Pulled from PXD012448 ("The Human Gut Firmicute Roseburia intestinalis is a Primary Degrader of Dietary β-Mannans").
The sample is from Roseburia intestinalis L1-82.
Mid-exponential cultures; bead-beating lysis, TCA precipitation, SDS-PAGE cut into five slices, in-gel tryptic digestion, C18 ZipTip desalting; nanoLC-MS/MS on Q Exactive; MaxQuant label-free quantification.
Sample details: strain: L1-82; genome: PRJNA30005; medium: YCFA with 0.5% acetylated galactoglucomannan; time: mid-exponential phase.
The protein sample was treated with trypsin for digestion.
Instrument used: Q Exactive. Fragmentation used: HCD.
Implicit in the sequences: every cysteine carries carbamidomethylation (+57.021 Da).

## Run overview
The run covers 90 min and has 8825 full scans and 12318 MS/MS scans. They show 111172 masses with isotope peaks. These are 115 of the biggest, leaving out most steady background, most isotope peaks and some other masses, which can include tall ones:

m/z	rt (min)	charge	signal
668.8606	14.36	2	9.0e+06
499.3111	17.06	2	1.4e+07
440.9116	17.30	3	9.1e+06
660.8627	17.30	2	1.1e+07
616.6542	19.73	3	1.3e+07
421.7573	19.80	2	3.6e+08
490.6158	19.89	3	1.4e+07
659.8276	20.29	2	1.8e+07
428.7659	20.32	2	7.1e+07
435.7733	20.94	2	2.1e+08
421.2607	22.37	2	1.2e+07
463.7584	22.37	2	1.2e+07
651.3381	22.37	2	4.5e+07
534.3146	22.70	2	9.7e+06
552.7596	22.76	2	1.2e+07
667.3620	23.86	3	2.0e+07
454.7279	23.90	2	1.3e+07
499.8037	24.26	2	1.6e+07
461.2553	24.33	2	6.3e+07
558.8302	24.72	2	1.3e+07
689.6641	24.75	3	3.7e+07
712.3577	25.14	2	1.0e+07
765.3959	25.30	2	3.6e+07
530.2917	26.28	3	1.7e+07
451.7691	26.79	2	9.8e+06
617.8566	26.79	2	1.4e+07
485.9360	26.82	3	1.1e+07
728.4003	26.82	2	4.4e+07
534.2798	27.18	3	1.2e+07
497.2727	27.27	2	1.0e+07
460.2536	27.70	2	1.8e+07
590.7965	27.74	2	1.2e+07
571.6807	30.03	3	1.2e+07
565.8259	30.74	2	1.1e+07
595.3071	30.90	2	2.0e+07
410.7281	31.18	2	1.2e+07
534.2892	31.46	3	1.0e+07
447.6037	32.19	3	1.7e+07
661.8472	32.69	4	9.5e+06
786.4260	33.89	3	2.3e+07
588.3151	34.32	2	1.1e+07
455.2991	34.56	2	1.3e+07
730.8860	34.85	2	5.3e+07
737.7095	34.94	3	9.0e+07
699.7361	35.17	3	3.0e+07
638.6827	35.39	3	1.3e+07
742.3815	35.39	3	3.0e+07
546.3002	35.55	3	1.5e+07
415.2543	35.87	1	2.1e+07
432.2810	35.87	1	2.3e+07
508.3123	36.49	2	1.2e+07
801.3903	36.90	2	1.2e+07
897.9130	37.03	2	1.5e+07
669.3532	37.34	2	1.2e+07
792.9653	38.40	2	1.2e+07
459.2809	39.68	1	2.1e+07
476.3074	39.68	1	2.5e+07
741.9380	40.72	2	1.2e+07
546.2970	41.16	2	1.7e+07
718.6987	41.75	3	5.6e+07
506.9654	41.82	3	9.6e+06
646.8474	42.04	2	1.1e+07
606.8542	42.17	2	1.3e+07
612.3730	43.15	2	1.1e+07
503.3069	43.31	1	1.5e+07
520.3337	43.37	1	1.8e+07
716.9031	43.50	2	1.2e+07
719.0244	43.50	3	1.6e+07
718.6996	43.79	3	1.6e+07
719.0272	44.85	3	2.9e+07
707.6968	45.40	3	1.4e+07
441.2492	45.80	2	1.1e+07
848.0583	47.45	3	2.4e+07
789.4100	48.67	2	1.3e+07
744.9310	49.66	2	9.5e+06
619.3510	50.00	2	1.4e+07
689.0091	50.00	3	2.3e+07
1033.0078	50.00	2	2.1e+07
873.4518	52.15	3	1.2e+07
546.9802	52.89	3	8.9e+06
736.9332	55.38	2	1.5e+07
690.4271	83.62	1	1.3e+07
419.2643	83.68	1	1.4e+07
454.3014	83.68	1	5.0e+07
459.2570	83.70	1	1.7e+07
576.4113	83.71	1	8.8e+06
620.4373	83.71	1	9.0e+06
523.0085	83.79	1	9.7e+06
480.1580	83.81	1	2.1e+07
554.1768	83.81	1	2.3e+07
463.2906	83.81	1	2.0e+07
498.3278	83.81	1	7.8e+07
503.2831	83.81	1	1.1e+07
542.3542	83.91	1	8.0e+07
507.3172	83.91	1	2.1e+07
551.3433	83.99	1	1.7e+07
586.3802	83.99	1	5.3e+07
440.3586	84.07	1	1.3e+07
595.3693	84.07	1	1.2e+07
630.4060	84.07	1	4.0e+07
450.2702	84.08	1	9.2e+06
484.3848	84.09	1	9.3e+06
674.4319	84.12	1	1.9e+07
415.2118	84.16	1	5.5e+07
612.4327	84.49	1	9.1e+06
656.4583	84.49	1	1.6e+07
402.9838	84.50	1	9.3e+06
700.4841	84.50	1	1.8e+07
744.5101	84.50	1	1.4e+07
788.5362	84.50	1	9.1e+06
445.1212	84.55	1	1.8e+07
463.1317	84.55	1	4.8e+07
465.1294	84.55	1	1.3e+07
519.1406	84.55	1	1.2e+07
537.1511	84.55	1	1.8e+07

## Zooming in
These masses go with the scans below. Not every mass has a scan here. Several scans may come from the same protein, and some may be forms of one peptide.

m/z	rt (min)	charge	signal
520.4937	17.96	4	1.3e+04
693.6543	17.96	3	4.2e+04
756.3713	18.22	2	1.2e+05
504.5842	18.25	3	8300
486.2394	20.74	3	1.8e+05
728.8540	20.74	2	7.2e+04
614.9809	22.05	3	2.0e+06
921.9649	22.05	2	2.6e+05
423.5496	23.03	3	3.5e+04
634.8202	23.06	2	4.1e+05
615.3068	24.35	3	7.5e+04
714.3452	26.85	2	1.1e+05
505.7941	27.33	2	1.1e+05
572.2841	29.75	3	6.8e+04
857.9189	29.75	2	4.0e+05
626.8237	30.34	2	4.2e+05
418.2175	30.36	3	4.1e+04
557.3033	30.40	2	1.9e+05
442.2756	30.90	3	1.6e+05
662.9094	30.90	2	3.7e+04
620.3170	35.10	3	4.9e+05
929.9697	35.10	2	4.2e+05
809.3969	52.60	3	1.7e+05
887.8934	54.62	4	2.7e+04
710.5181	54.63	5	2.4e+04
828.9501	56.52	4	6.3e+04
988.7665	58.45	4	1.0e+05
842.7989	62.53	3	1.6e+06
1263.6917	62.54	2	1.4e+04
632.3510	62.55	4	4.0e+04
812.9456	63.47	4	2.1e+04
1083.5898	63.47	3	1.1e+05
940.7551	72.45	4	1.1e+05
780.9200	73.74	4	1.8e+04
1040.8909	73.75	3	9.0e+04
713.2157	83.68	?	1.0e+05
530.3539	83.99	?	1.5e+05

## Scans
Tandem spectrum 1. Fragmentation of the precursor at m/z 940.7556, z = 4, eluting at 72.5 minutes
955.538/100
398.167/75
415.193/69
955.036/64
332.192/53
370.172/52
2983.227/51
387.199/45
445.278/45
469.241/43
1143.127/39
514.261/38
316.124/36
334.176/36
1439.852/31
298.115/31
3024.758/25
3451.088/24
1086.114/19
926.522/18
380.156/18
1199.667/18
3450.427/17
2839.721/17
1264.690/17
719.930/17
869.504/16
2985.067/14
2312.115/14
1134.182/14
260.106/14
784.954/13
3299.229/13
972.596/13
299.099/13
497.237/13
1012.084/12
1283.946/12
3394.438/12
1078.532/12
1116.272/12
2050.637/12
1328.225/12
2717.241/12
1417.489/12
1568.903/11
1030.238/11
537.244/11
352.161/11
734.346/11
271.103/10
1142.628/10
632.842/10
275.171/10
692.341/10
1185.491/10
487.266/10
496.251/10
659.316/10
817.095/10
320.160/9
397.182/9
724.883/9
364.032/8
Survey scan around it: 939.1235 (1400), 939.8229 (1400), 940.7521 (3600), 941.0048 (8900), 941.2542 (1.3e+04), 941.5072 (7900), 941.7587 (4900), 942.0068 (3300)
Best hit: GGSNVVGYLMQKEIDFLGNAVENPVRPFVAILGGAK [0.90]
Source protein: Phosphoglycerate kinase (pgk, C7GDN2)
Fragment annotation: y19++ isotope 955.538, b5-NH3 398.167, b5 415.193, y19++ 955.036, y4 332.192, a5 387.199, y5 445.278, b6 514.261, b4 316.124, GYL internal 334.176, b4-H2O 298.115, y18++ 926.522, y14++ 719.930, y17++ 869.504, y10 972.596, b4-NH3 299.099, b6-NH3 497.237, b8 734.346, y22++ 1142.628, y3 275.171, b6-H2O 496.251, VGY internal 320.160, b5-H2O 397.182

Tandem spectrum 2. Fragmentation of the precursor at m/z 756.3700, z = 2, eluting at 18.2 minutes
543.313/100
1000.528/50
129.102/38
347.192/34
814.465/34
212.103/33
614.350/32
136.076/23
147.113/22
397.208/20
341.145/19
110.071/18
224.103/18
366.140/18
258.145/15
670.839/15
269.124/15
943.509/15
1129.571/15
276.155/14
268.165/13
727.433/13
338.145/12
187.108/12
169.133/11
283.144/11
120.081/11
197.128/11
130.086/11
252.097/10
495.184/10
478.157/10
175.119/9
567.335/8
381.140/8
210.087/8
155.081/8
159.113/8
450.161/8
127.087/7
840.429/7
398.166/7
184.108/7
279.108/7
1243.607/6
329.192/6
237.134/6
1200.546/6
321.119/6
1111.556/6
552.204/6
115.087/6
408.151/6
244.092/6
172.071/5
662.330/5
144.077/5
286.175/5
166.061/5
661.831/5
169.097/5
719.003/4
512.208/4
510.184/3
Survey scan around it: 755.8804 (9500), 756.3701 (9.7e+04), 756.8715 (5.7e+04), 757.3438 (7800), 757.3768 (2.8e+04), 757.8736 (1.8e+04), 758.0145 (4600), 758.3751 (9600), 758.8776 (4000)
Best hit: NGPNEGESLAPVAEK [0.99]
Source protein: Phosphoglycerate kinase (pgk, C7GDN2)
Fragment annotation: y5 543.313, y10 1000.528, y1-H2O 129.102, y3 347.192, y8 814.465, PN internal 212.103, y6 614.350, y1 147.113, PVAE internal 397.208, PNE internal 341.145, b4-NH3 366.140, y2-H2O 258.145, y13++ 670.839, b3 269.124, y9 943.509, y11 1129.571, y2 276.155, APV internal 268.165, y7 727.433, PV-CO internal 169.133, PV internal 197.128, y1-NH3 130.086, b3-NH3 252.097, b5-NH3 495.184, GP internal 155.081, GP-CO internal 127.087, GPNE internal 398.166, PN-CO internal 184.108, y12 1243.607, y11-H2O 1111.556, b6-NH3 552.204, NE internal 244.092, b2 172.071, y13-NH3++ 662.330, a2 144.077, y13-H2O++ 661.831, AP internal 169.097, b5 512.208

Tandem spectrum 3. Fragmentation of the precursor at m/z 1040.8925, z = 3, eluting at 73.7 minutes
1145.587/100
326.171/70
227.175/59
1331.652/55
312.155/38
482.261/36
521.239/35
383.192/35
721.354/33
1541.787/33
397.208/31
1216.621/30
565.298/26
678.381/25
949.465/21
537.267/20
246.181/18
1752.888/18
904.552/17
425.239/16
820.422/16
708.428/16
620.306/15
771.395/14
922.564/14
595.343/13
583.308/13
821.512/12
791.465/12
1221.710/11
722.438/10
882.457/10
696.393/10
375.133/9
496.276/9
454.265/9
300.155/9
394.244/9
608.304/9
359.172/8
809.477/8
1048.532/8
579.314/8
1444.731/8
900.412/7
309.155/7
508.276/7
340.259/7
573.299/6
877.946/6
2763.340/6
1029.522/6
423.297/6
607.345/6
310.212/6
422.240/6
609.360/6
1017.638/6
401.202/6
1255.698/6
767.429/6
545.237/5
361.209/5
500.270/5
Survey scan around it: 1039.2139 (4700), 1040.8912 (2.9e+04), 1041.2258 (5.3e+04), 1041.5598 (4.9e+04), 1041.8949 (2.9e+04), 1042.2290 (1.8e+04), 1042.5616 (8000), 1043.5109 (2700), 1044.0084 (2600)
Best hit: LLLPVDAVTIADFPNPIDAPVEVTVCDVK [0.99]
Source protein: Phosphoglycerate kinase (pgk, C7GDN2)
Fragment annotation: y10 1145.587, PID internal 326.171, b2 227.175, y12 1331.652, PVD internal 312.155, PVDAV internal 482.261, y4 521.239, PVDA internal 383.192, y6 721.354, y14 1541.787, PIDA internal 397.208, y11 1216.621, y8 949.465, PNPID internal 537.267, y2 246.181, y16 1752.888, b9-H2O 904.552, LPVD internal 425.239, y7 820.422, y5 620.306, y14++ 771.395, b9 922.564, PVDAVT internal 583.308, b8 821.512, b12 1221.710, b7 722.438, VCD internal 375.133, IAD internal 300.155, PNPIDA internal 608.304, FPN internal 359.172, y9 1048.532, y13 1444.731, PNP internal 309.155, b3 340.259, y10++ 573.299, LLPV internal 423.297, LPV internal 310.212, PNPI internal 422.240, b10-H2O 1017.638, TIAD internal 401.202, y3 361.209

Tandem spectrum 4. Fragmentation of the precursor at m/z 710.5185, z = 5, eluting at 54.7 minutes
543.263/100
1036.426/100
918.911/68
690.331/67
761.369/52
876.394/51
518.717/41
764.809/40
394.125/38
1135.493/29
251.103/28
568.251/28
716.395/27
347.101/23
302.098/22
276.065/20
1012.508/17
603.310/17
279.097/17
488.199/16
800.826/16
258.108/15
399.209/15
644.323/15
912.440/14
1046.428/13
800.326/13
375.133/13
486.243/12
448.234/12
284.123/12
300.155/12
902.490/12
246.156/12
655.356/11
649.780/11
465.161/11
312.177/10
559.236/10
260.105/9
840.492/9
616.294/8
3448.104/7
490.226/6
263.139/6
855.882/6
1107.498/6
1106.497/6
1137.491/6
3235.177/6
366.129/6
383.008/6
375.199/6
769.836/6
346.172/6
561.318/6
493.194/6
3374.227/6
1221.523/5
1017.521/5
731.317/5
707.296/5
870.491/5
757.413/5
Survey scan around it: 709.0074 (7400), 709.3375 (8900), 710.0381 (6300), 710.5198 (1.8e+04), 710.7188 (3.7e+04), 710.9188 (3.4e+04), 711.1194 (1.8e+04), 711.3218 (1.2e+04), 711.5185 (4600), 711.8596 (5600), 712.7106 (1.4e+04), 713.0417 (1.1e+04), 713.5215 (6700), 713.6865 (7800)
Best hit: GAEETKN(+0.98)GEEFSKELADLADDYVCDAFGSSHR [0.95]
Source protein: Phosphoglycerate kinase (pgk, C7GDN2)
Fragment annotation: y5 543.263, y9 1036.426, b17++ 918.911, y6 690.331, y7 761.369, y8 876.394, y9++ 518.717, y13++ 764.809, DDY internal 394.125, y10 1135.493, DY-CO internal 251.103, y10++ 568.251, CDA internal 347.101, N(+0.98)GE internal 302.098, CD internal 276.065, DY internal 279.097, b5 488.199, y14++ isotope 800.826, b3 258.108, y3 399.209, b10 1046.428, y14++ 800.326, VCD internal 375.133, y4 486.243, LAD internal 300.155, y11++ 649.780, ADDY internal 465.161, y2 312.177, VC internal 260.105, b6 616.294, YV internal 263.139, EEFS internal 493.194, b7 731.317, y12++ 707.296

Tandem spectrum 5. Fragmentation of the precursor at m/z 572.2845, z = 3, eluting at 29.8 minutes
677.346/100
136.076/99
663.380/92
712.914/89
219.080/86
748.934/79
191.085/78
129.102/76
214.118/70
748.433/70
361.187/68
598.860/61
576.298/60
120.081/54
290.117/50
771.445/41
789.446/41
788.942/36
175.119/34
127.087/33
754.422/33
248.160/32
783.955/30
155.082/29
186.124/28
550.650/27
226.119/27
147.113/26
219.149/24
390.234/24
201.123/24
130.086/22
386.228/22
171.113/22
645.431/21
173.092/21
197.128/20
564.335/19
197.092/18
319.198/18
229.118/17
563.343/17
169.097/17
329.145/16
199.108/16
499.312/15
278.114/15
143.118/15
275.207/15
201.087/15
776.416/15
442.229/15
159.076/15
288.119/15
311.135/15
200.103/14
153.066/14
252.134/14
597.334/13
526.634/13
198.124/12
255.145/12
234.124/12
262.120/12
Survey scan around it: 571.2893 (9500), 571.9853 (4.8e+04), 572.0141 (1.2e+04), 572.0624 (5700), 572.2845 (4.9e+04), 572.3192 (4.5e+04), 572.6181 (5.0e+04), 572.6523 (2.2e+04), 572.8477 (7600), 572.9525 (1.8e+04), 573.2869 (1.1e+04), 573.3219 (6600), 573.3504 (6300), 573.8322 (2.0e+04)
Best hit: VNFVSDYNVTGEAATK [0.99]
Source protein: Phosphoglycerate kinase (pgk, C7GDN2)
Fragment annotation: y7 677.346, imm(Y) 136.076, y1-H2O 129.102, b2 214.118, b3 361.187, y6 576.298, imm(F) 120.081, y2 248.160, a2 186.124, y1 147.113, y4 390.234, y1-NH3 130.086, b2-NH3 197.092, y3 319.198, GEAA internal 329.145, y8 776.416, TGE internal 288.119

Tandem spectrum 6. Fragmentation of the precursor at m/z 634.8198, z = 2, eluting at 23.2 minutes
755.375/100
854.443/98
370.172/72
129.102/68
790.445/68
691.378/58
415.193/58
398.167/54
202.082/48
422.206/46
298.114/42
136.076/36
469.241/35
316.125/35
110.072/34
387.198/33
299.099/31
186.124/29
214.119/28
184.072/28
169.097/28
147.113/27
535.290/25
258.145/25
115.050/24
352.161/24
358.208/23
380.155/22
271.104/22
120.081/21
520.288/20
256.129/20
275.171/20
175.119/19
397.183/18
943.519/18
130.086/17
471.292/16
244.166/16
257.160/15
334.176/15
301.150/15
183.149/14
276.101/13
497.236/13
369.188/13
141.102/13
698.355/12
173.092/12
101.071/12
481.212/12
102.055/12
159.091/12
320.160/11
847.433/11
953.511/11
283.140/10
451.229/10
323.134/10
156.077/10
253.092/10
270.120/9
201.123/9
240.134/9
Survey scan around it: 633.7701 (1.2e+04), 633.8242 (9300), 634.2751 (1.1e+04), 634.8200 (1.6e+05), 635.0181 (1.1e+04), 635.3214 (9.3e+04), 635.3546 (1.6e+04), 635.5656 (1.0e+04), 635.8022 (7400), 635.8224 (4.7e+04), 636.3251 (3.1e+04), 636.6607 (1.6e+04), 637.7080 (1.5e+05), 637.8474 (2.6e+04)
Best hit: GGSNVVGYLM(+15.99)QK [0.99]
Source protein: Phosphoglycerate kinase (pgk, C7GDN2)
Fragment annotation: y6 755.375, y7 854.443, y1-H2O 129.102, y7-CH4SO 790.445, y6-CH4SO 691.378, b5 415.193, b5-NH3 398.167, b3 202.082, y3 422.206, b4-H2O 298.114, imm(Y) 136.076, b4 316.125, a5 387.198, b4-NH3 299.099, NV-CO internal 186.124, NV internal 214.119, b3-H2O 184.072, y1 147.113, y4 535.290, y2-NH3 258.145, b2 115.050, y3-CH4SO 358.208, y2 275.171, b5-H2O 397.183, y1-NH3 130.086, y4-CH4SO 471.292, y2-H2O 257.160, GYL internal 334.176, SNV internal 301.150, M(+15.99)Q internal 276.101, b6-NH3 497.236, y5 698.355, imm(Q) 101.071, GYLM(+15.99) internal 481.212, VGY internal 320.160, b9 847.433, y8 953.511, SNV-H2O internal 283.140

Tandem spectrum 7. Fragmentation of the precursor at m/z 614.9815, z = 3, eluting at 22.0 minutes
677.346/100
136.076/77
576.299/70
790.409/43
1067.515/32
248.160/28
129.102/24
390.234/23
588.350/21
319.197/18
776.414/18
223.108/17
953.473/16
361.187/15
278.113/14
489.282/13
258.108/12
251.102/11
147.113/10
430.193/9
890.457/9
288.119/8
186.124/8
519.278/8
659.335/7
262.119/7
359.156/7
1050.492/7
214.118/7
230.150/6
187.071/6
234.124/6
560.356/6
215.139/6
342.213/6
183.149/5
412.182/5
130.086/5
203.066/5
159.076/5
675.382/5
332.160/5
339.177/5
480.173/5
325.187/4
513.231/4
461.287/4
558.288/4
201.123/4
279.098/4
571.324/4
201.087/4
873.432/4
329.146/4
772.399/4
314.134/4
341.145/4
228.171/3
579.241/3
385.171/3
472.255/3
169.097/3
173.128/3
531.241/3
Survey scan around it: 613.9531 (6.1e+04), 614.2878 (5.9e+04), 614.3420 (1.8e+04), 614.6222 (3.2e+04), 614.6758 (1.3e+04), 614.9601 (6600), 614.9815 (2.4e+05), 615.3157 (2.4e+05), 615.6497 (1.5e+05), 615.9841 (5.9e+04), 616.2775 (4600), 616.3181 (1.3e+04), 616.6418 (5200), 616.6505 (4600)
Compared with scan 5, this peptide measures about 128.09 Da heavier. The peaks in common include scan 5's y1, y2, y3, y4, y6, y7 and y8. Shifted by that mass: that scan's b2 to 342.213 (b3 here), b3 to 489.282 (b4 here).
Best hit: KVNFVSDYNVTGEAATK [0.99]
Source protein: Phosphoglycerate kinase (pgk, C7GDN2)
Fragment annotation: y7 677.346, imm(Y) 136.076, y6 576.299, b7 790.409, b9 1067.515, y2 248.160, y1-H2O 129.102, y4 390.234, b5 588.350, y3 319.197, y8 776.414, b8 953.473, VNF internal 361.187, YN internal 278.113, b4 489.282, GEA internal 258.108, DY-CO internal 251.102, y1 147.113, y9 890.457, TGE internal 288.119, VN-CO internal 186.124, y5 519.278, y7-H2O 659.335, NF internal 262.119, TGEA internal 359.156, b9-NH3 1050.492, VN internal 214.118, y2-H2O 230.150, GE internal 187.071, NF-CO internal 234.124, a5 560.356, b3 342.213, y1-NH3 130.086, SD internal 203.066, TG internal 159.076, b6 675.382, y7++ 339.177, SDYN internal 480.173, b3-NH3 325.187, a4 461.287, y6-H2O 558.288, VT internal 201.123, DY internal 279.098, b5-NH3 571.324, EA internal 201.087, y9-NH3 873.432, GEAA internal 329.146, b7-H2O 772.399, b2 228.171, b4-NH3 472.255, VT-CO internal 173.128

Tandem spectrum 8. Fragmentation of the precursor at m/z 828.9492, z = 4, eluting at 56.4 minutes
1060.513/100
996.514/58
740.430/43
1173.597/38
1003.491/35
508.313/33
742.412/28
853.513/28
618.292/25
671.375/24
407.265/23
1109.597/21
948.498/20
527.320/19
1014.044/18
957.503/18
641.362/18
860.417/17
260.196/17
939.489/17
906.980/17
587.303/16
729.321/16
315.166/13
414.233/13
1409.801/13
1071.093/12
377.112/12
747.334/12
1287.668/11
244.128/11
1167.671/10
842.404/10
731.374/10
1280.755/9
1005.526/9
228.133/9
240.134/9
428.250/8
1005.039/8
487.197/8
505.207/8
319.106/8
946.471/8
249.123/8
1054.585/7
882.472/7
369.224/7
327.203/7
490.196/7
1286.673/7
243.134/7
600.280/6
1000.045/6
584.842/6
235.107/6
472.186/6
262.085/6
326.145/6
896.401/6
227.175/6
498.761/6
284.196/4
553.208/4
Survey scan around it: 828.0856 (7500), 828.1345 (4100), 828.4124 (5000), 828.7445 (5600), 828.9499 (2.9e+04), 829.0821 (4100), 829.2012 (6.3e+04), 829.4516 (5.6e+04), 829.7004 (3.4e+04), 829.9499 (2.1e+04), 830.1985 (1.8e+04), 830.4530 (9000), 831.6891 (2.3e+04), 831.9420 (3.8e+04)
Best hit: VADKLNVISNLLEKCDTLIIGGGM(+15.99)AYTFLK [0.99]
Source protein: Phosphoglycerate kinase (pgk, C7GDN2)
Fragment annotation: y10 1060.513, y10-CH4SO 996.514, b7 740.430, y11 1173.597, y9 1003.491, y4 508.313, y6 742.412, b8 853.513, y5 671.375, y3 407.265, y11-CH4SO 1109.597, b17-H2O++ 948.498, b5 527.320, b18++ 1014.044, b17++ 957.503, b6 641.362, y2 260.196, y9-CH4SO 939.489, b16++ 906.980, y11++ 587.303, ADK internal 315.166, b4 414.233, b13 1409.801, CDT internal 377.112, DK internal 244.128, b11 1167.671, b12 1280.755, b18-NH3++ 1005.526, LN internal 228.133, ADKL internal 428.250, b18-H2O++ 1005.039, KCDT internal 505.207, GGGM(+15.99) internal 319.106, y8 946.471, TF internal 249.123, b10 1054.585, y8-CH4SO 882.472, LNV internal 327.203, CDTL internal 490.196, y12 1286.673, LE internal 243.134, AY internal 235.107, GGM(+15.99) internal 262.085, LL internal 227.175, IIG internal 284.196

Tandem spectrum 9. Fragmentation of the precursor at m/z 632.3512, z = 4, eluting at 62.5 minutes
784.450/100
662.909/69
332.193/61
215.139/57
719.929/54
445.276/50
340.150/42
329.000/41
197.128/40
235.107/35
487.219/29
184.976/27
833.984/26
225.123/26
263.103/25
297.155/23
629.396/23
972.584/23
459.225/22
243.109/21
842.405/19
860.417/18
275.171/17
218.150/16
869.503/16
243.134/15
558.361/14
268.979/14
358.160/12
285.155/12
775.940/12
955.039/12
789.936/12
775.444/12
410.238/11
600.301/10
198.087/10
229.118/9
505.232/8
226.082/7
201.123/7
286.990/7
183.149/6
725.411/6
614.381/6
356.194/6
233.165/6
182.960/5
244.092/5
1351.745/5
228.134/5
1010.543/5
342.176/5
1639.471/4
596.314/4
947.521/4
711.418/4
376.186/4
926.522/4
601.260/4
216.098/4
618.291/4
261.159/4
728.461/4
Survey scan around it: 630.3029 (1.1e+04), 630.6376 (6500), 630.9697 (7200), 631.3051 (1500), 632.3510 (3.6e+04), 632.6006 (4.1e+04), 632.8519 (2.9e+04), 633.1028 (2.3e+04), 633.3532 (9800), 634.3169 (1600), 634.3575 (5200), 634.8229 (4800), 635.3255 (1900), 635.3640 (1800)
Relative to scan 1, this peptide measures about 1233.62 Da lighter. Recurring here: that scan's y3, y4, y5, y10, y14++, y17++, y18++ and y19++.
Best hit: EIDFLGNAVENPVRPFVAILGGAK [0.99]
Source protein: Phosphoglycerate kinase (pgk, C7GDN2)
Fragment annotation: y15++ 784.450, y13++ 662.909, y4 332.193, a2 215.139, y14++ 719.929, y5 445.276, b3-H2O 340.150, PV internal 197.128, DF-CO internal 235.107, b4-H2O 487.219, y16++ 833.984, b2-H2O 225.123, DF internal 263.103, y7 629.396, y10 972.584, GNA internal 243.109, b8-H2O 842.405, b8 860.417, y3 275.171, y2 218.150, y17++ 869.503, b2 243.134, y6 558.361, b3 358.160, LGN internal 285.155, y15-NH3++ 775.940, y19++ 955.039, y15-H2O++ 775.444, b5-H2O 600.301, ID internal 229.118, b4 505.232, EN-H2O internal 226.082, y2-NH3 201.123, y12++ 614.381, LGNA internal 356.194, FL-CO internal 233.165, EN internal 244.092, LGG internal 228.134, GNAV internal 342.176, y14-NH3++ 711.418, IDF internal 376.186, y18++ 926.522, EN-CO internal 216.098, FL internal 261.159, y8 728.461

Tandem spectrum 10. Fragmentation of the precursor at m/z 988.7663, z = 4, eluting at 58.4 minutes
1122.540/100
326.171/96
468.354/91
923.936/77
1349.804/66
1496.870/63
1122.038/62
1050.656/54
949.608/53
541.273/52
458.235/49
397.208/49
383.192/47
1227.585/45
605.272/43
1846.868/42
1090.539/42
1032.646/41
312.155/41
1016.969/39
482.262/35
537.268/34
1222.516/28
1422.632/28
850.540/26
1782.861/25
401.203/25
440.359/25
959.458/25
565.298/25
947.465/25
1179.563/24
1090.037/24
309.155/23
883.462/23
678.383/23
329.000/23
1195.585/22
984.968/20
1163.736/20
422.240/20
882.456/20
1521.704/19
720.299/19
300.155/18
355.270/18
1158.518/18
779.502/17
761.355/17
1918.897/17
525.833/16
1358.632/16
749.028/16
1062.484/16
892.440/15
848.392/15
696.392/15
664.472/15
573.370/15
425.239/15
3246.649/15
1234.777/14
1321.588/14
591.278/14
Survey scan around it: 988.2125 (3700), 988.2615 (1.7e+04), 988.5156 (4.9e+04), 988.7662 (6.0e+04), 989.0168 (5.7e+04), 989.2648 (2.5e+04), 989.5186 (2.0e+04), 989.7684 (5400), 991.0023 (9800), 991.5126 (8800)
Best hit: KLLLPVDAVTIADFPNPIDAPVEVTVCDVKDM(+15.99)PADR via the M+2 peak [0.99]
Source protein: Phosphoglycerate kinase (pgk, C7GDN2)
Fragment annotation: y20++ isotope 1122.540, PID internal 326.171, b4 468.354, y16++ 923.936, b13 1349.804, b14 1496.870, y20++ 1122.038, b10 1050.656, b9 949.608, y5-CH4SO 541.273, y4 458.235, PIDA internal 397.208, PVDA internal 383.192, y22++ 1227.585, y5 605.272, y16 1846.868, y20-CH4SO++ isotope 1090.539, b10-H2O 1032.646, PVD internal 312.155, y18++ 1016.969, PVDAV internal 482.262, PNPID internal 537.268, y10 1222.516, y12 1422.632, b8 850.540, y16-CH4SO 1782.861, TIAD internal 401.203, a4 440.359, y17++ 959.458, y8 947.465, y20-CH4SO++ 1090.037, PNP internal 309.155, y8-CH4SO 883.462, y22-CH4SO++ 1195.585, y18-CH4SO++ 984.968, b11 1163.736, PNPI internal 422.240, y13 1521.704, y6 720.299, IAD internal 300.155, b3 355.270, y10-CH4SO 1158.518, b7 779.502, y13++ 761.355, b10++ 525.833, y24++ 1358.632, y9 1062.484, y7 848.392, b6 664.472, b11-H2O++ 573.370, LPVD internal 425.239, b12 1234.777, y11 1321.588

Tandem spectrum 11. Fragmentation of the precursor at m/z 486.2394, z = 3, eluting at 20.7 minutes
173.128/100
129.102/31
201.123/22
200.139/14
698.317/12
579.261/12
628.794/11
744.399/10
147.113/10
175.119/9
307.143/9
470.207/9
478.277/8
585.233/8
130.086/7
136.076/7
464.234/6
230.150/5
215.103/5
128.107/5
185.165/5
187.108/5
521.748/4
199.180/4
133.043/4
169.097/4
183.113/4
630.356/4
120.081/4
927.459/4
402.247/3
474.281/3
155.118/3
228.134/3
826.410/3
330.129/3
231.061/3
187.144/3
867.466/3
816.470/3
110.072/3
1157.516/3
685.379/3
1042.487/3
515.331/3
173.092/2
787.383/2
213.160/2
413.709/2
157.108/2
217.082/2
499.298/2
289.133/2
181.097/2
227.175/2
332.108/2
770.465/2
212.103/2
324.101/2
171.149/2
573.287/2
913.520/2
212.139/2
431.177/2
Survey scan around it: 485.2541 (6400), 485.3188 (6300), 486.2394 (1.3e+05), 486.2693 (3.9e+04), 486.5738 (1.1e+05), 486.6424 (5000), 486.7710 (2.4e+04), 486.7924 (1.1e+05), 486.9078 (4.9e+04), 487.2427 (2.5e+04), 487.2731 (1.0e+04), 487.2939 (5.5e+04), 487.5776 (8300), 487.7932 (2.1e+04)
Best hit: SLVDDTKIDYCK [0.99]
Source protein: Phosphoglycerate kinase (pgk, C7GDN2)
Fragment annotation: a2 173.128, y1-H2O 129.102, b2 201.123, y5 698.317, y9++ 579.261, y10++ 628.794, y1 147.113, y2 307.143, y3 470.207, y4 585.233, y1-NH3 130.086, imm(Y) 136.076, y7++ 464.234, TK internal 230.150, VD internal 215.103, LV-CO internal 185.165, VD-CO internal 187.108, y8++ 521.748, imm(C(cam)) 133.043, b2-H2O 183.113, y7 927.459, y6 826.410, VDD internal 330.129, DD internal 231.061, y9 1157.516, y8 1042.487, LV internal 213.160, y6++ 413.709, DT internal 217.082, y2-H2O 289.133, DDT internal 332.108, YC internal 324.101, TK-H2O internal 212.139, VDDT internal 431.177

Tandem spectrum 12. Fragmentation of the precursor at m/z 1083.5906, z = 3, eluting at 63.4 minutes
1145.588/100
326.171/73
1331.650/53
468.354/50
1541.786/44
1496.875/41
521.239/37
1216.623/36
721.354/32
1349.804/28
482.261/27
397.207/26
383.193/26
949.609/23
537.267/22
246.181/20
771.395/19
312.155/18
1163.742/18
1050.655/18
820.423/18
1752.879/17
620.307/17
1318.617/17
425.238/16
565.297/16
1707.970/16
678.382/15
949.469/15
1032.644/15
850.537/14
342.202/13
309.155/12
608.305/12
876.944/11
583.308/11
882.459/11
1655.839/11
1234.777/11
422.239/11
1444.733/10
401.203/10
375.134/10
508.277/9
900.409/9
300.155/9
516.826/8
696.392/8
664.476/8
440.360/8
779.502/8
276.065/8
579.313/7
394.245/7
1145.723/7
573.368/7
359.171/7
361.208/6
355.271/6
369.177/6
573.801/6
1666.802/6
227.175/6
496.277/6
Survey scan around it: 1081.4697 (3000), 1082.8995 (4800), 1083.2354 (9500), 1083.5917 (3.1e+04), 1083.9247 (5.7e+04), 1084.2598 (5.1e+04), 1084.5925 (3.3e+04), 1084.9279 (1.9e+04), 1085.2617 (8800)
Against scan 3, the neutral mass is about 128.09 Da heavier. Recurring here: that scan's y8, y10, y11, y12, y13, y14, y14++ and y16. Moved by the same mass: that scan's b2 to 355.271 (b3 here), b3 to 468.354 (b4 here), b7 to 850.537 (b8 here), b8 to 949.609 (b9 here), b9 to 1050.655 (b10 here).
Best hit: KLLLPVDAVTIADFPNPIDAPVEVTVCDVK [0.99]
Source protein: Phosphoglycerate kinase (pgk, C7GDN2)
Fragment annotation: y10 1145.588, PID internal 326.171, y12 1331.650, b4 468.354, y14 1541.786, b14 1496.875, y4 521.239, y11 1216.623, y6 721.354, b13 1349.804, PVDAV internal 482.261, PIDA internal 397.207, PVDA internal 383.193, b9 949.609, PNPID internal 537.267, y2 246.181, y14++ 771.395, PVD internal 312.155, b11 1163.742, b10 1050.655, y7 820.423, y16 1752.879, y5 620.307, LPVD internal 425.238, b16 1707.970, y8 949.469, b10-H2O 1032.644, b8 850.537, PNP internal 309.155, PNPIDA internal 608.305, y16++ 876.944, PVDAVT internal 583.308, y15 1655.839, b12 1234.777, PNPI internal 422.239, y13 1444.733, TIAD internal 401.203, VCD internal 375.134, IAD internal 300.155, b10-H2O++ 516.826, b6 664.476, a4 440.360, b7 779.502, CD internal 276.065, b11-H2O 1145.723, b11-H2O++ 573.368, FPN internal 359.171, y3 361.208, b3 355.271, LL internal 227.175

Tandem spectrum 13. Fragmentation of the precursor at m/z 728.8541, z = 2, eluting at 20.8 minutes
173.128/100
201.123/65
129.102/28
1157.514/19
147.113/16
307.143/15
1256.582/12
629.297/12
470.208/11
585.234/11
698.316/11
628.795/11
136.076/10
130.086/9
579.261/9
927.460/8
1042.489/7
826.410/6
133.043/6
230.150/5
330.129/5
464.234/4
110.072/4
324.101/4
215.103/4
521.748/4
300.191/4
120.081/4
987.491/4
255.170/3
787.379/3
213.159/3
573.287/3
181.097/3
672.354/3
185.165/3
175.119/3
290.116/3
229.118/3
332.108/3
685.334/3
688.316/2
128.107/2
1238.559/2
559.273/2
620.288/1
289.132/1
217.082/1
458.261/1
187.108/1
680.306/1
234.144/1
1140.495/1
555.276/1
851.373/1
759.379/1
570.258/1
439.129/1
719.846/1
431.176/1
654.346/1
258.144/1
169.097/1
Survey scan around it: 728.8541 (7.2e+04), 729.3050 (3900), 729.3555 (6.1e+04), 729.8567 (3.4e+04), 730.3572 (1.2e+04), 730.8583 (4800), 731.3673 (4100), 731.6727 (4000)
The same neutral mass as scan 11, in a different charge state and at about the same time. Recurring here: that scan's y6, y7, y7++, y8, y8++, y9, y9++ and y10++.
Best hit: SLVDDTKIDYCK [0.99]
Source protein: Phosphoglycerate kinase (pgk, C7GDN2)
Fragment annotation: a2 173.128, b2 201.123, y1-H2O 129.102, y9 1157.514, y1 147.113, y2 307.143, y10 1256.582, y10++ isotope 629.297, y3 470.208, y4 585.234, y5 698.316, y10++ 628.795, imm(Y) 136.076, y1-NH3 130.086, y9++ 579.261, y7 927.460, y8 1042.489, y6 826.410, imm(C(cam)) 133.043, TK internal 230.150, VDD internal 330.129, y7++ 464.234, YC internal 324.101, VD internal 215.103, y8++ 521.748, b3 300.191, b9 987.491, LV internal 213.159, LV-CO internal 185.165, y2-NH3 290.116, ID internal 229.118, DDT internal 332.108, y11++ 685.334, y2-H2O 289.132, DT internal 217.082, DTKI internal 458.261, VD-CO internal 187.108, y5-H2O 680.306, y9-NH3 1140.495, y9-H2O++ 570.258, DYC internal 439.129, parent-H2O++ 719.846, VDDT internal 431.176

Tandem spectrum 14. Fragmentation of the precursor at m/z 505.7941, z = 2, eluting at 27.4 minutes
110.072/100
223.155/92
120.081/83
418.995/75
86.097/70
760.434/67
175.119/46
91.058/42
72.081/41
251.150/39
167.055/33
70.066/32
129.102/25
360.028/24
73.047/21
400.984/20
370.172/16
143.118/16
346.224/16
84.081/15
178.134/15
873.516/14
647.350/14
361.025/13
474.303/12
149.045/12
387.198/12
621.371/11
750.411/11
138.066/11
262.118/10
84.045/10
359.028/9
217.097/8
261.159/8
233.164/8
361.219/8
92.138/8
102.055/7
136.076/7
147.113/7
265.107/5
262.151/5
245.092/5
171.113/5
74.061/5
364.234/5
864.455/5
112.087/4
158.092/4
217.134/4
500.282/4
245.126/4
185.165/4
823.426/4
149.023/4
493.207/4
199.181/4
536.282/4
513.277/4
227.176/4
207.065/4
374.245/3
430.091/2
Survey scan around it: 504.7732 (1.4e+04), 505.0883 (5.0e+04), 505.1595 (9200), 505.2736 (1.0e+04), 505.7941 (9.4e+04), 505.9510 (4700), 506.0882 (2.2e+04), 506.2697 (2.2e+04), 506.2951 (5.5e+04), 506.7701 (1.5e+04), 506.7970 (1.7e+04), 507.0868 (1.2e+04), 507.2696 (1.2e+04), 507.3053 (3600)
Best hit: HILFIPDR [0.99]
Source protein: Quinolinate synthase (nadA, C7G7P4)
Fragment annotation: imm(H) 110.072, a2 223.155, imm(F) 120.081, imm(L/I) 86.097, y6 760.434, y1 175.119, b2 251.150, imm(P) 70.066, y3-NH3 370.172, b3-H2O 346.224, y7 873.516, y5 647.350, y3 387.198, LF internal 261.159, LF-CO internal 233.164, b6++ 361.219, b3 364.234, imm(R-NH3) 112.087, y1-NH3 158.092, y4 500.282, IL-CO internal 199.181, IL internal 227.176, ILF internal 374.245
Probably mixed in: FNEFIVSR, 2+, precursor 506.27. Ions: b2 262.118, y2 262.151, y4 474.303, y5 621.371, y6 750.411, y7 864.455

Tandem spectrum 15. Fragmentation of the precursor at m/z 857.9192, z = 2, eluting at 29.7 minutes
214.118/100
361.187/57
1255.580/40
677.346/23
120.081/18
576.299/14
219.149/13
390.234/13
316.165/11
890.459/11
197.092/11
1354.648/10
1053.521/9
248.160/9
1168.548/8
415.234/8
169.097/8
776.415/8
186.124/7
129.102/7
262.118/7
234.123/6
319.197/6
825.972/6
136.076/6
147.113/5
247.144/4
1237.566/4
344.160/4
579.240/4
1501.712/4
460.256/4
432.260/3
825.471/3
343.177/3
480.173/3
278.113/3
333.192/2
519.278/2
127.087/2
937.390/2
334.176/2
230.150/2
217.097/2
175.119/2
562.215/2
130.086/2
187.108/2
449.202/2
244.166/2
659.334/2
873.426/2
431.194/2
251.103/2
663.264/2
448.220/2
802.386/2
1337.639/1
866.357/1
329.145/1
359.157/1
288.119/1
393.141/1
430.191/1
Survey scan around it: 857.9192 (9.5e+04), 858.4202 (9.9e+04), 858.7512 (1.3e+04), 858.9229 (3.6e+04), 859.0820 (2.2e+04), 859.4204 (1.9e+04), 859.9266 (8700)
Same neutral mass as scan 5, at another charge and at about the same time. The peaks in common include that scan's b3, y1, y2, y3, y4, y6, y7 and y8.
Best hit: VNFVSDYNVTGEAATK [0.99]
Source protein: Phosphoglycerate kinase (pgk, C7GDN2)
Fragment annotation: b2 214.118, b3 361.187, y12 1255.580, y7 677.346, imm(F) 120.081, y6 576.299, FV-CO internal 219.149, y4 390.234, FVS-H2O internal 316.165, y9 890.459, b2-NH3 197.092, y13 1354.648, y10 1053.521, y2 248.160, y11 1168.548, VS-H2O internal 169.097, y8 776.415, a2 186.124, y1-H2O 129.102, NF internal 262.118, NF-CO internal 234.123, y3 319.197, imm(Y) 136.076, y1 147.113, FV internal 247.144, y12-H2O 1237.566, b3-NH3 344.160, y14 1501.712, b4 460.256, a4 432.260, b3-H2O 343.177, SDYN internal 480.173, YN internal 278.113, a3 333.192, y5 519.278, FVS internal 334.176, y2-H2O 230.150, y1-NH3 130.086, VS internal 187.108, FVSD internal 449.202, y7-H2O 659.334, y9-NH3 873.426, NFVS internal 448.220, GEAA internal 329.145, TGEA internal 359.157, TGE internal 288.119, DYN internal 393.141

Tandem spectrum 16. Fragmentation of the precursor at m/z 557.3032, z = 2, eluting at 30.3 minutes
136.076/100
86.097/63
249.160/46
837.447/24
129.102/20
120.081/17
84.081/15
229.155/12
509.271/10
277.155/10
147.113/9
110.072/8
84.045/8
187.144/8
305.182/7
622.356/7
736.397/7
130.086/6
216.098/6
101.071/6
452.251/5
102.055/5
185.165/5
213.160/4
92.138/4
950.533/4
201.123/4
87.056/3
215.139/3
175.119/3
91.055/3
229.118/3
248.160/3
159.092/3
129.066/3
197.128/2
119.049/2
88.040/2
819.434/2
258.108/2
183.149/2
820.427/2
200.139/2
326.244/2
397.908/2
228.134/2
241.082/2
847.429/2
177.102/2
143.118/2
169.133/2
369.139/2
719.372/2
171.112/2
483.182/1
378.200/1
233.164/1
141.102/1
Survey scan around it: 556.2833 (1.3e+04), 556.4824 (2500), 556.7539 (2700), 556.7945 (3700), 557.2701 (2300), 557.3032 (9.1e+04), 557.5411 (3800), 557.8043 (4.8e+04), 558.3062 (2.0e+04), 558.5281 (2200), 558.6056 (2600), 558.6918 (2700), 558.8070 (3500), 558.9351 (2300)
Best hit: YLTNLGFGTK [0.99]
Source protein: Uncharacterized protein (ROSINTL182_08031, C7GDN0)
Fragment annotation: imm(Y) 136.076, imm(L/I) 86.097, a2 249.160, y8 837.447, y1-H2O 129.102, imm(F) 120.081, imm(K-NH3) 84.081, y5 509.271, b2 277.155, y1 147.113, LT-CO internal 187.144, y3 305.182, y6 622.356, y7 736.397, y1-NH3 130.086, TN internal 216.098, y4 452.251, y9 950.533, imm(N) 87.056, LT internal 215.139, y2 248.160, LT-H2O internal 197.128, y8-H2O 819.434, y8-NH3 820.427, NL-CO internal 200.139, NL internal 228.134, LG-CO internal 143.118, y7-NH3 719.372, LG internal 171.112, b3 378.200

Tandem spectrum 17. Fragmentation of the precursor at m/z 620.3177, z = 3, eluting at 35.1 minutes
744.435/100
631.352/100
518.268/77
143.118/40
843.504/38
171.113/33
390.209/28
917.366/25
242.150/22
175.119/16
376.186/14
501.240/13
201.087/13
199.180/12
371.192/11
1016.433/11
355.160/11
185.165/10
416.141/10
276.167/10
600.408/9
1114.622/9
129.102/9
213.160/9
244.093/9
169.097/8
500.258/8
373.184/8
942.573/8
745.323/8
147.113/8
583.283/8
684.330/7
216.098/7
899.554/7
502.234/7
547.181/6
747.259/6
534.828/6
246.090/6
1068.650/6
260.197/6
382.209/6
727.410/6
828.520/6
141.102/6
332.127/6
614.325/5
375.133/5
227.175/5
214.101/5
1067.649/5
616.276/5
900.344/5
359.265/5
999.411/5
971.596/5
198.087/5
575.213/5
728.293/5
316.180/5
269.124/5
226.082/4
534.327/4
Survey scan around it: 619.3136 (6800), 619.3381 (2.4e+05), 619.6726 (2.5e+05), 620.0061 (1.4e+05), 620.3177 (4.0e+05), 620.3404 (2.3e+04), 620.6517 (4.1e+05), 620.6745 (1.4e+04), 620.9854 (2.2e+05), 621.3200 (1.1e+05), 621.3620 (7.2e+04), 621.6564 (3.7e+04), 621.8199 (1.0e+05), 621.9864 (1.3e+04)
Best hit: AVAEMNEGDVVLLQNTR [0.99]
Source protein: Phosphoglycerate kinase (pgk, C7GDN2)
Fragment annotation: y6 744.435, y5 631.352, y4 518.268, a2 143.118, y7 843.504, b2 171.113, y3 390.209, b9 917.366, b3 242.150, y1 175.119, y4-NH3 501.240, AE internal 201.087, LL-CO internal 199.180, b4 371.192, b10 1016.433, VL-CO internal 185.165, NEGD internal 416.141, y2 276.167, y10 1114.622, VL internal 213.160, NE internal 244.093, y4-H2O 500.258, y3-NH3 373.184, y8 942.573, b7 745.323, NT internal 216.098, b5 502.234, MN internal 246.090, y6-NH3 727.410, AEM internal 332.127, EMN internal 375.133, LL internal 227.175, b6 616.276, b9-NH3 900.344, b10-NH3 999.411, NT-H2O internal 198.087, b7-NH3 728.293, y5++ 316.180, NE-H2O internal 226.082

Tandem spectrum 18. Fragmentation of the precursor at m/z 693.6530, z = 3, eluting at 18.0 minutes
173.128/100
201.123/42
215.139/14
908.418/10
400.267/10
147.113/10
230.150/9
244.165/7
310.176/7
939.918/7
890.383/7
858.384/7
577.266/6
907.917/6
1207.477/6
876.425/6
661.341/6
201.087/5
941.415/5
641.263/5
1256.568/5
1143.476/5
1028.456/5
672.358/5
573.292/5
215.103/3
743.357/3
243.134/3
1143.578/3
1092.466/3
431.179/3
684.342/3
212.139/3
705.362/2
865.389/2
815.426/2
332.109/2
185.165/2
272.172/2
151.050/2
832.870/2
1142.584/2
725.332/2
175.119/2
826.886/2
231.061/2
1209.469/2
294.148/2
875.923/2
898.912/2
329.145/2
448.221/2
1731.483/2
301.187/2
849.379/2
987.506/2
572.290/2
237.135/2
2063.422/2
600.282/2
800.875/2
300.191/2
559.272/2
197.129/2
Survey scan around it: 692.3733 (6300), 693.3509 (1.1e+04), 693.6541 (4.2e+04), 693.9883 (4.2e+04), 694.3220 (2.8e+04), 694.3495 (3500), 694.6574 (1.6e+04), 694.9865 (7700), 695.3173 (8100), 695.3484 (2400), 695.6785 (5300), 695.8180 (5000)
Against scan 11, the neutral mass is about 622.24 Da heavier. Recurring here: scan 11's b2 and y1. Moved by the same mass, divided by the ion's charge: scan 11's y4 to 1207.477 (y9 here), y8++ to 832.870 (y13++ here), y9++ to 890.383 (y14++ here), y10++ to 939.918 (y15++ here).
Best hit: SLVDDTKIDYCKEM(+15.99)M(+15.99)AK [0.90]
Source protein: Phosphoglycerate kinase (pgk, C7GDN2)
Fragment annotation: a2 173.128, b2 201.123, y15-CH4SO++ isotope 908.418, y1 147.113, TK internal 230.150, y15++ 939.918, y14++ 890.383, y14-CH4SO++ 858.384, y5-CH4SO 577.266, y15-CH4SO++ 907.917, y9 1207.477, y5 641.263, y10-CH4SO 1256.568, y9-CH4SO 1143.476, y8-CH4SO 1028.456, VD internal 215.103, VDDT internal 431.179, TK-H2O internal 212.139, y6-CH4SO 705.362, y7-CH4SO 865.389, DDT internal 332.109, y13++ 832.870, DD internal 231.061, y4-CH4SO 448.221, y3-CH4SO 301.187, b14-NH3++ 849.379, b9 987.506, y13-CH4SO++ 800.875, b3 300.191

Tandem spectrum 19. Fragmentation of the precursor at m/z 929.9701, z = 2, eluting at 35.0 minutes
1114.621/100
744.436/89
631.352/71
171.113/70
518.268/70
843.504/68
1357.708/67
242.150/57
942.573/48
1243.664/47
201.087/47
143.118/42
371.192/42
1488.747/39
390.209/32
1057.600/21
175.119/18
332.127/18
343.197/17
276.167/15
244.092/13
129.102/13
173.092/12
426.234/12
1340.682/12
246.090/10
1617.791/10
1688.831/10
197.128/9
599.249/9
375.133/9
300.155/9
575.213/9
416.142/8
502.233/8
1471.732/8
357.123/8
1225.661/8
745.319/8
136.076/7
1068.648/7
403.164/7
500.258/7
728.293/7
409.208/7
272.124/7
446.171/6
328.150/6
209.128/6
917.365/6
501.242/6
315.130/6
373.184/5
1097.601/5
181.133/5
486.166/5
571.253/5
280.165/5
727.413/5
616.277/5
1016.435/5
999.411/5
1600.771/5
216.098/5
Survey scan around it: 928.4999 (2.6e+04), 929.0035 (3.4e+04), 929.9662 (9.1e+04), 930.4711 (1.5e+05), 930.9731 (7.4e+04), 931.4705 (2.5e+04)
The same neutral mass as scan 17, in a different charge state and at about the same time. The peaks in common include that scan's y2, y3, y4, y5, y6, y7, y8 and y10.
Best hit: AVAEMNEGDVVLLQNTR [0.99]
Source protein: Phosphoglycerate kinase (pgk, C7GDN2)
Fragment annotation: y10 1114.621, y6 744.436, y5 631.352, b2 171.113, y4 518.268, y7 843.504, y12 1357.708, b3 242.150, y8 942.573, y11 1243.664, AE internal 201.087, a2 143.118, b4 371.192, y13 1488.747, y3 390.209, y9 1057.600, y1 175.119, AEM internal 332.127, a4 343.197, y2 276.167, NE internal 244.092, AE-CO internal 173.092, y12-NH3 1340.682, MN internal 246.090, y14 1617.791, y15 1688.831, b6-NH3 599.249, EMN internal 375.133, VAE internal 300.155, NEGD internal 416.142, b5 502.233, y13-NH3 1471.732, EMN-H2O internal 357.123, y11-H2O 1225.661, b7 745.319, y4-H2O 500.258, b7-NH3 728.293, GDV internal 272.124, AEMN internal 446.171, b9 917.365, y4-NH3 501.242, y3-NH3 373.184, y10-NH3 1097.601, y6-NH3 727.413, b6 616.277, b10 1016.435, b10-NH3 999.411, y14-NH3 1600.771, NT internal 216.098

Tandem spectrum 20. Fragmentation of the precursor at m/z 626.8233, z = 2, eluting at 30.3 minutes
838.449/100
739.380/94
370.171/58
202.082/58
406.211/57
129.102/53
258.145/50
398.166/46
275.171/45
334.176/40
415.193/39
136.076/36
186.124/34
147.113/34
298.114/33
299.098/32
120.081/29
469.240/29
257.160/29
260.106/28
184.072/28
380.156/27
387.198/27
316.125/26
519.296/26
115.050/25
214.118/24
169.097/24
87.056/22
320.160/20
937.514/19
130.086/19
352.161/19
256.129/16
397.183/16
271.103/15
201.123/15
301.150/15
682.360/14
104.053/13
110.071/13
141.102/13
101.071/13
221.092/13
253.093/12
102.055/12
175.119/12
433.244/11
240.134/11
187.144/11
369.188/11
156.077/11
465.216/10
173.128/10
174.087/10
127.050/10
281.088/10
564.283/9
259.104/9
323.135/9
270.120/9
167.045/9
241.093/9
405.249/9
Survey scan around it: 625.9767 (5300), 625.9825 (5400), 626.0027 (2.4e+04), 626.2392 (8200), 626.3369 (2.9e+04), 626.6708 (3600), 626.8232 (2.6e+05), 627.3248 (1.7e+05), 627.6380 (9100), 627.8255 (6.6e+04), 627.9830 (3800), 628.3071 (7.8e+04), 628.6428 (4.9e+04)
Compared with scan 6, the neutral mass is about 15.99 Da lighter. Shared peaks include that scan's b2, b3, b4, b5, y1 and y2. Shifted by that mass: that scan's y3 to 406.211, y4 to 519.296, y5 to 682.360, y6 to 739.380, y7 to 838.449.
Best hit: GGSNVVGYLMQK [0.99]
Source protein: Phosphoglycerate kinase (pgk, C7GDN2)
Fragment annotation: y7 838.449, y6 739.380, b3 202.082, y3 406.211, y1-H2O 129.102, y2-NH3 258.145, b5-NH3 398.166, y2 275.171, GYL internal 334.176, b5 415.193, imm(Y) 136.076, NV-CO internal 186.124, y1 147.113, b4-H2O 298.114, b4-NH3 299.098, y2-H2O 257.160, MQ internal 260.106, b3-H2O 184.072, a5 387.198, b4 316.125, y4 519.296, b2 115.050, NV internal 214.118, a2 87.056, VGY internal 320.160, y8 937.514, y1-NH3 130.086, b5-H2O 397.183, SNV internal 301.150, y5 682.360, imm(M) 104.053, imm(Q) 101.071, GY internal 221.092, VGYL internal 433.244, GYLM internal 465.216, a3 174.087, GSN internal 259.104, GSN-H2O internal 241.093

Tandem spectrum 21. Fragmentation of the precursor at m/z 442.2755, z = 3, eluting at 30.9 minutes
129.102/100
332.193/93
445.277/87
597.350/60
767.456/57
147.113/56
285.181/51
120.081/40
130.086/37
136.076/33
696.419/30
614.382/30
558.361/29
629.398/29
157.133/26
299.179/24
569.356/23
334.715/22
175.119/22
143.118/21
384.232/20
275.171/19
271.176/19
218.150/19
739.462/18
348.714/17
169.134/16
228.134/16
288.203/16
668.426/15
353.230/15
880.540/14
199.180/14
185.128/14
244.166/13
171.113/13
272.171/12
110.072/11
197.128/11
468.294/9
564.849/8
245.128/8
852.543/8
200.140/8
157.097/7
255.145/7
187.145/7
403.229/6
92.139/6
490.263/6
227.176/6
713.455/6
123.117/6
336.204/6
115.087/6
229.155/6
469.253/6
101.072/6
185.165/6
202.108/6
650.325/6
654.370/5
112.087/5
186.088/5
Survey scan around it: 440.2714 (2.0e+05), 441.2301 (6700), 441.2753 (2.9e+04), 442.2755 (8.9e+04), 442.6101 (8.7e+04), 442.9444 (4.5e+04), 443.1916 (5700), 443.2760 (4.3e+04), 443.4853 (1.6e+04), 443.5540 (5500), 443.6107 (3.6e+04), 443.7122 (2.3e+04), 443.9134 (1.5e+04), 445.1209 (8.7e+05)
Against scan 9, this peptide measures about 1201.57 Da lighter. Recurring here: scan 9's y2, y3, y4, y5, y6, y7 and y12++.
Best hit: PVRPFVAILGGAK [0.99]
Source protein: Phosphoglycerate kinase (pgk, C7GDN2)
Fragment annotation: y1-H2O 129.102, y4 332.193, y5 445.277, b5 597.350, b7 767.456, y1 147.113, imm(F) 120.081, y1-NH3 130.086, b6 696.419, y12++ 614.382, y6 558.361, y7 629.398, AI-CO internal 157.133, b5++ 299.179, a5 569.356, VA-CO internal 143.118, b7++ 384.232, y3 275.171, y2 218.150, a7 739.462, b6++ 348.714, a2 169.134, LGG internal 228.134, a6 668.426, b3 353.230, b8 880.540, IL-CO internal 199.180, AI internal 185.128, VA internal 171.113, b2 197.128, y11++ 564.849, PF internal 245.128, a8 852.543, y2-H2O 200.140, IL internal 227.176, b3-NH3 336.204, imm(R-NH3) 112.087, GGA internal 186.088

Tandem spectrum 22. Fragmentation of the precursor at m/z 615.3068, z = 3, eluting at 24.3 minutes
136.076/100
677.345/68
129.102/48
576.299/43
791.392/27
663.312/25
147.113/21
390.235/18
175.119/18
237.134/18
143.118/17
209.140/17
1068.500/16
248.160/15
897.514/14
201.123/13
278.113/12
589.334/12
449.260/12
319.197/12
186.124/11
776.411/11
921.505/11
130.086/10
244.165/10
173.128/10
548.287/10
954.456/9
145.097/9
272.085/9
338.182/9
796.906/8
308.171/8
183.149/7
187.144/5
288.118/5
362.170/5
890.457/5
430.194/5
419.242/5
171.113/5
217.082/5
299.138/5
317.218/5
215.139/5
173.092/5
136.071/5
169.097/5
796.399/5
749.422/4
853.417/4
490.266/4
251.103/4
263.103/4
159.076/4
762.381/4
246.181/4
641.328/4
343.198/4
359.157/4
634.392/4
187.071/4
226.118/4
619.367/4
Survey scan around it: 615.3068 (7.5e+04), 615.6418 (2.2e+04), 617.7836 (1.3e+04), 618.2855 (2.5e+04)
Relative to scan 7, the neutral mass is about 0.98 Da heavier. Shared peaks include scan 7's y1, y2, y3, y4, y6, y7, y8 and y9. Shifted by that mass: that scan's b3 to 343.198, b4 to 490.266, b5 to 589.334, b7 to 791.392, b8 to 954.456.
Best hit: KVN(+0.98)FVSDYNVTGEAATK [0.98]
Source protein: Phosphoglycerate kinase (pgk, C7GDN2)
Fragment annotation: imm(Y) 136.076, y7 677.345, y1-H2O 129.102, y6 576.299, b7 791.392, y1 147.113, y4 390.235, b9 1068.500, y2 248.160, VT internal 201.123, YN internal 278.113, b5 589.334, y3 319.197, y8 776.411, y1-NH3 130.086, VT-CO internal 173.128, b8 954.456, AT-CO internal 145.097, TGE internal 288.118, VN(+0.98)F internal 362.170, y9 890.457, AT internal 173.092, b4 490.266, N(+0.98)F internal 263.103, TG internal 159.076, b3 343.198, TGEA internal 359.157, GE internal 187.071

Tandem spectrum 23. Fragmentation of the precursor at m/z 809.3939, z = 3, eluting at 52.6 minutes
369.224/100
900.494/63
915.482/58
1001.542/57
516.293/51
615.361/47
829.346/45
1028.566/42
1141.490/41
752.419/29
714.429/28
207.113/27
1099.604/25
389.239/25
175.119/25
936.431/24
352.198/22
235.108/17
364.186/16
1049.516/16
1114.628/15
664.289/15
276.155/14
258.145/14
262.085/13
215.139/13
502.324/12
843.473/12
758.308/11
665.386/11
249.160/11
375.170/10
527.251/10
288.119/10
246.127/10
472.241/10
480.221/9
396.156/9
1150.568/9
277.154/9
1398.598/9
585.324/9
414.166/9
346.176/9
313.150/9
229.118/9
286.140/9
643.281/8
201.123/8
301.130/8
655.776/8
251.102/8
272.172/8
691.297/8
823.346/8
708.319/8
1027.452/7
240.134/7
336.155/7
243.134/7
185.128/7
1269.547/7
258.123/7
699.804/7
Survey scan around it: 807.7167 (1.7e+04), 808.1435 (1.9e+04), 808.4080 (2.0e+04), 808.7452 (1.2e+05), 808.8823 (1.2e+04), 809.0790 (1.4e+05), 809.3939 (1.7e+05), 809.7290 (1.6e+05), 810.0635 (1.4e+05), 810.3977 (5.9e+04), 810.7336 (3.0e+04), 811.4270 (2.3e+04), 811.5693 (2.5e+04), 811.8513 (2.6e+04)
Best hit: GDGLHYDAPTNWAIYSYILEK [0.99]
Source protein: Uncharacterized protein (ROSINTL182_08031, C7GDN0)
Fragment annotation: y7 915.482, b8 829.346, y8 1028.566, b11 1141.490, y6 752.419, y9 1099.604, y3 389.239, IYS internal 364.186, b12++ 664.289, y2 276.155, y2-H2O 258.145, y4 502.324, b7 758.308, y5 665.386, IYSY internal 527.251, b5 480.221, YSY-H2O internal 396.156, b13 1398.598, YSY internal 414.166, IYS-H2O internal 346.176, PTN internal 313.150, DGL internal 286.140, b6 643.281, b12-NH3++ 655.776, b13-NH3++ 691.297, b10 1027.452, b13++ 699.804

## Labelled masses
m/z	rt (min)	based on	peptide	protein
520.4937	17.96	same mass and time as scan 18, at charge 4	SLVDDTKIDYCKEM(+15.99)M(+15.99)AK	pgk
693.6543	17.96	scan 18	SLVDDTKIDYCKEM(+15.99)M(+15.99)AK	pgk
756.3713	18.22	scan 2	NGPNEGESLAPVAEK	pgk
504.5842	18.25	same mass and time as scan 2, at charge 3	NGPNEGESLAPVAEK	pgk
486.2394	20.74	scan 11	SLVDDTKIDYCK	pgk
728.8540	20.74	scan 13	SLVDDTKIDYCK	pgk
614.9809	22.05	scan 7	KVNFVSDYNVTGEAATK	pgk
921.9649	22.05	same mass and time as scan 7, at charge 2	KVNFVSDYNVTGEAATK	pgk
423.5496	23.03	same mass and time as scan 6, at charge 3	GGSNVVGYLM(+15.99)QK	pgk
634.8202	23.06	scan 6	GGSNVVGYLM(+15.99)QK	pgk
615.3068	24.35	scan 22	KVN(+0.98)FVSDYNVTGEAATK	pgk
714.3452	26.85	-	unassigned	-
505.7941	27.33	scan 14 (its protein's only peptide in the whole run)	HILFIPDR	nadA (rests on one peptide)
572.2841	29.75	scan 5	VNFVSDYNVTGEAATK	pgk
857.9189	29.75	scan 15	VNFVSDYNVTGEAATK	pgk
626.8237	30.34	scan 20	GGSNVVGYLMQK	pgk
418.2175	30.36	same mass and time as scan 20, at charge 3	GGSNVVGYLMQK	pgk
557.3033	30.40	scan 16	YLTNLGFGTK	Uncharacterized protein (C7GDN0)
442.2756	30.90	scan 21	PVRPFVAILGGAK	pgk
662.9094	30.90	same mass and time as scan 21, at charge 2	PVRPFVAILGGAK	pgk
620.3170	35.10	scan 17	AVAEMNEGDVVLLQNTR	pgk
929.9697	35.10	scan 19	AVAEMNEGDVVLLQNTR	pgk
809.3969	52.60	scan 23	GDGLHYDAPTNWAIYSYILEK	Uncharacterized protein (C7GDN0)
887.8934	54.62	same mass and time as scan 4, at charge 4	GAEETKN(+0.98)GEEFSKELADLADDYVCDAFGSSHR	pgk
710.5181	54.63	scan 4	GAEETKN(+0.98)GEEFSKELADLADDYVCDAFGSSHR	pgk
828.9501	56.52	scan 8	VADKLNVISNLLEKCDTLIIGGGM(+15.99)AYTFLK	pgk
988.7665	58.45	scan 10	KLLLPVDAVTIADFPNPIDAPVEVTVCDVKDM(+15.99)PADR via the M+2 peak	pgk
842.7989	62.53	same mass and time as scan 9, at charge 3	EIDFLGNAVENPVRPFVAILGGAK	pgk
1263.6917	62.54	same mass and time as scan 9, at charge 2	EIDFLGNAVENPVRPFVAILGGAK	pgk
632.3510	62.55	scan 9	EIDFLGNAVENPVRPFVAILGGAK	pgk
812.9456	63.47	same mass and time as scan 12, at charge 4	KLLLPVDAVTIADFPNPIDAPVEVTVCDVK	pgk
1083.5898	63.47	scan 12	KLLLPVDAVTIADFPNPIDAPVEVTVCDVK	pgk
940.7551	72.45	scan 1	GGSNVVGYLMQKEIDFLGNAVENPVRPFVAILGGAK	pgk
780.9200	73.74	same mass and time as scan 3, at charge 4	LLLPVDAVTIADFPNPIDAPVEVTVCDVK	pgk
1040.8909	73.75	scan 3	LLLPVDAVTIADFPNPIDAPVEVTVCDVK	pgk
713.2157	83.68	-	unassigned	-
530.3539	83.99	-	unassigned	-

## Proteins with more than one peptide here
- Scans 1, 2, 3, 4, 5, 6, 7, 8, 9, 10, 11, 12, 13, 15, 17, 18, 19, 20, 21 and 22: 15 peptides of Phosphoglycerate kinase (pgk, C7GDN2). These scans cover residues 67-81, 89-122, 125-156, 172-237, 246-262 and 269-304 of its 407 residues.
- Scans 16 and 23: 2 peptides of Uncharacterized protein (ROSINTL182_08031, C7GDN0). These scans cover residues 275-305 of its 336 residues.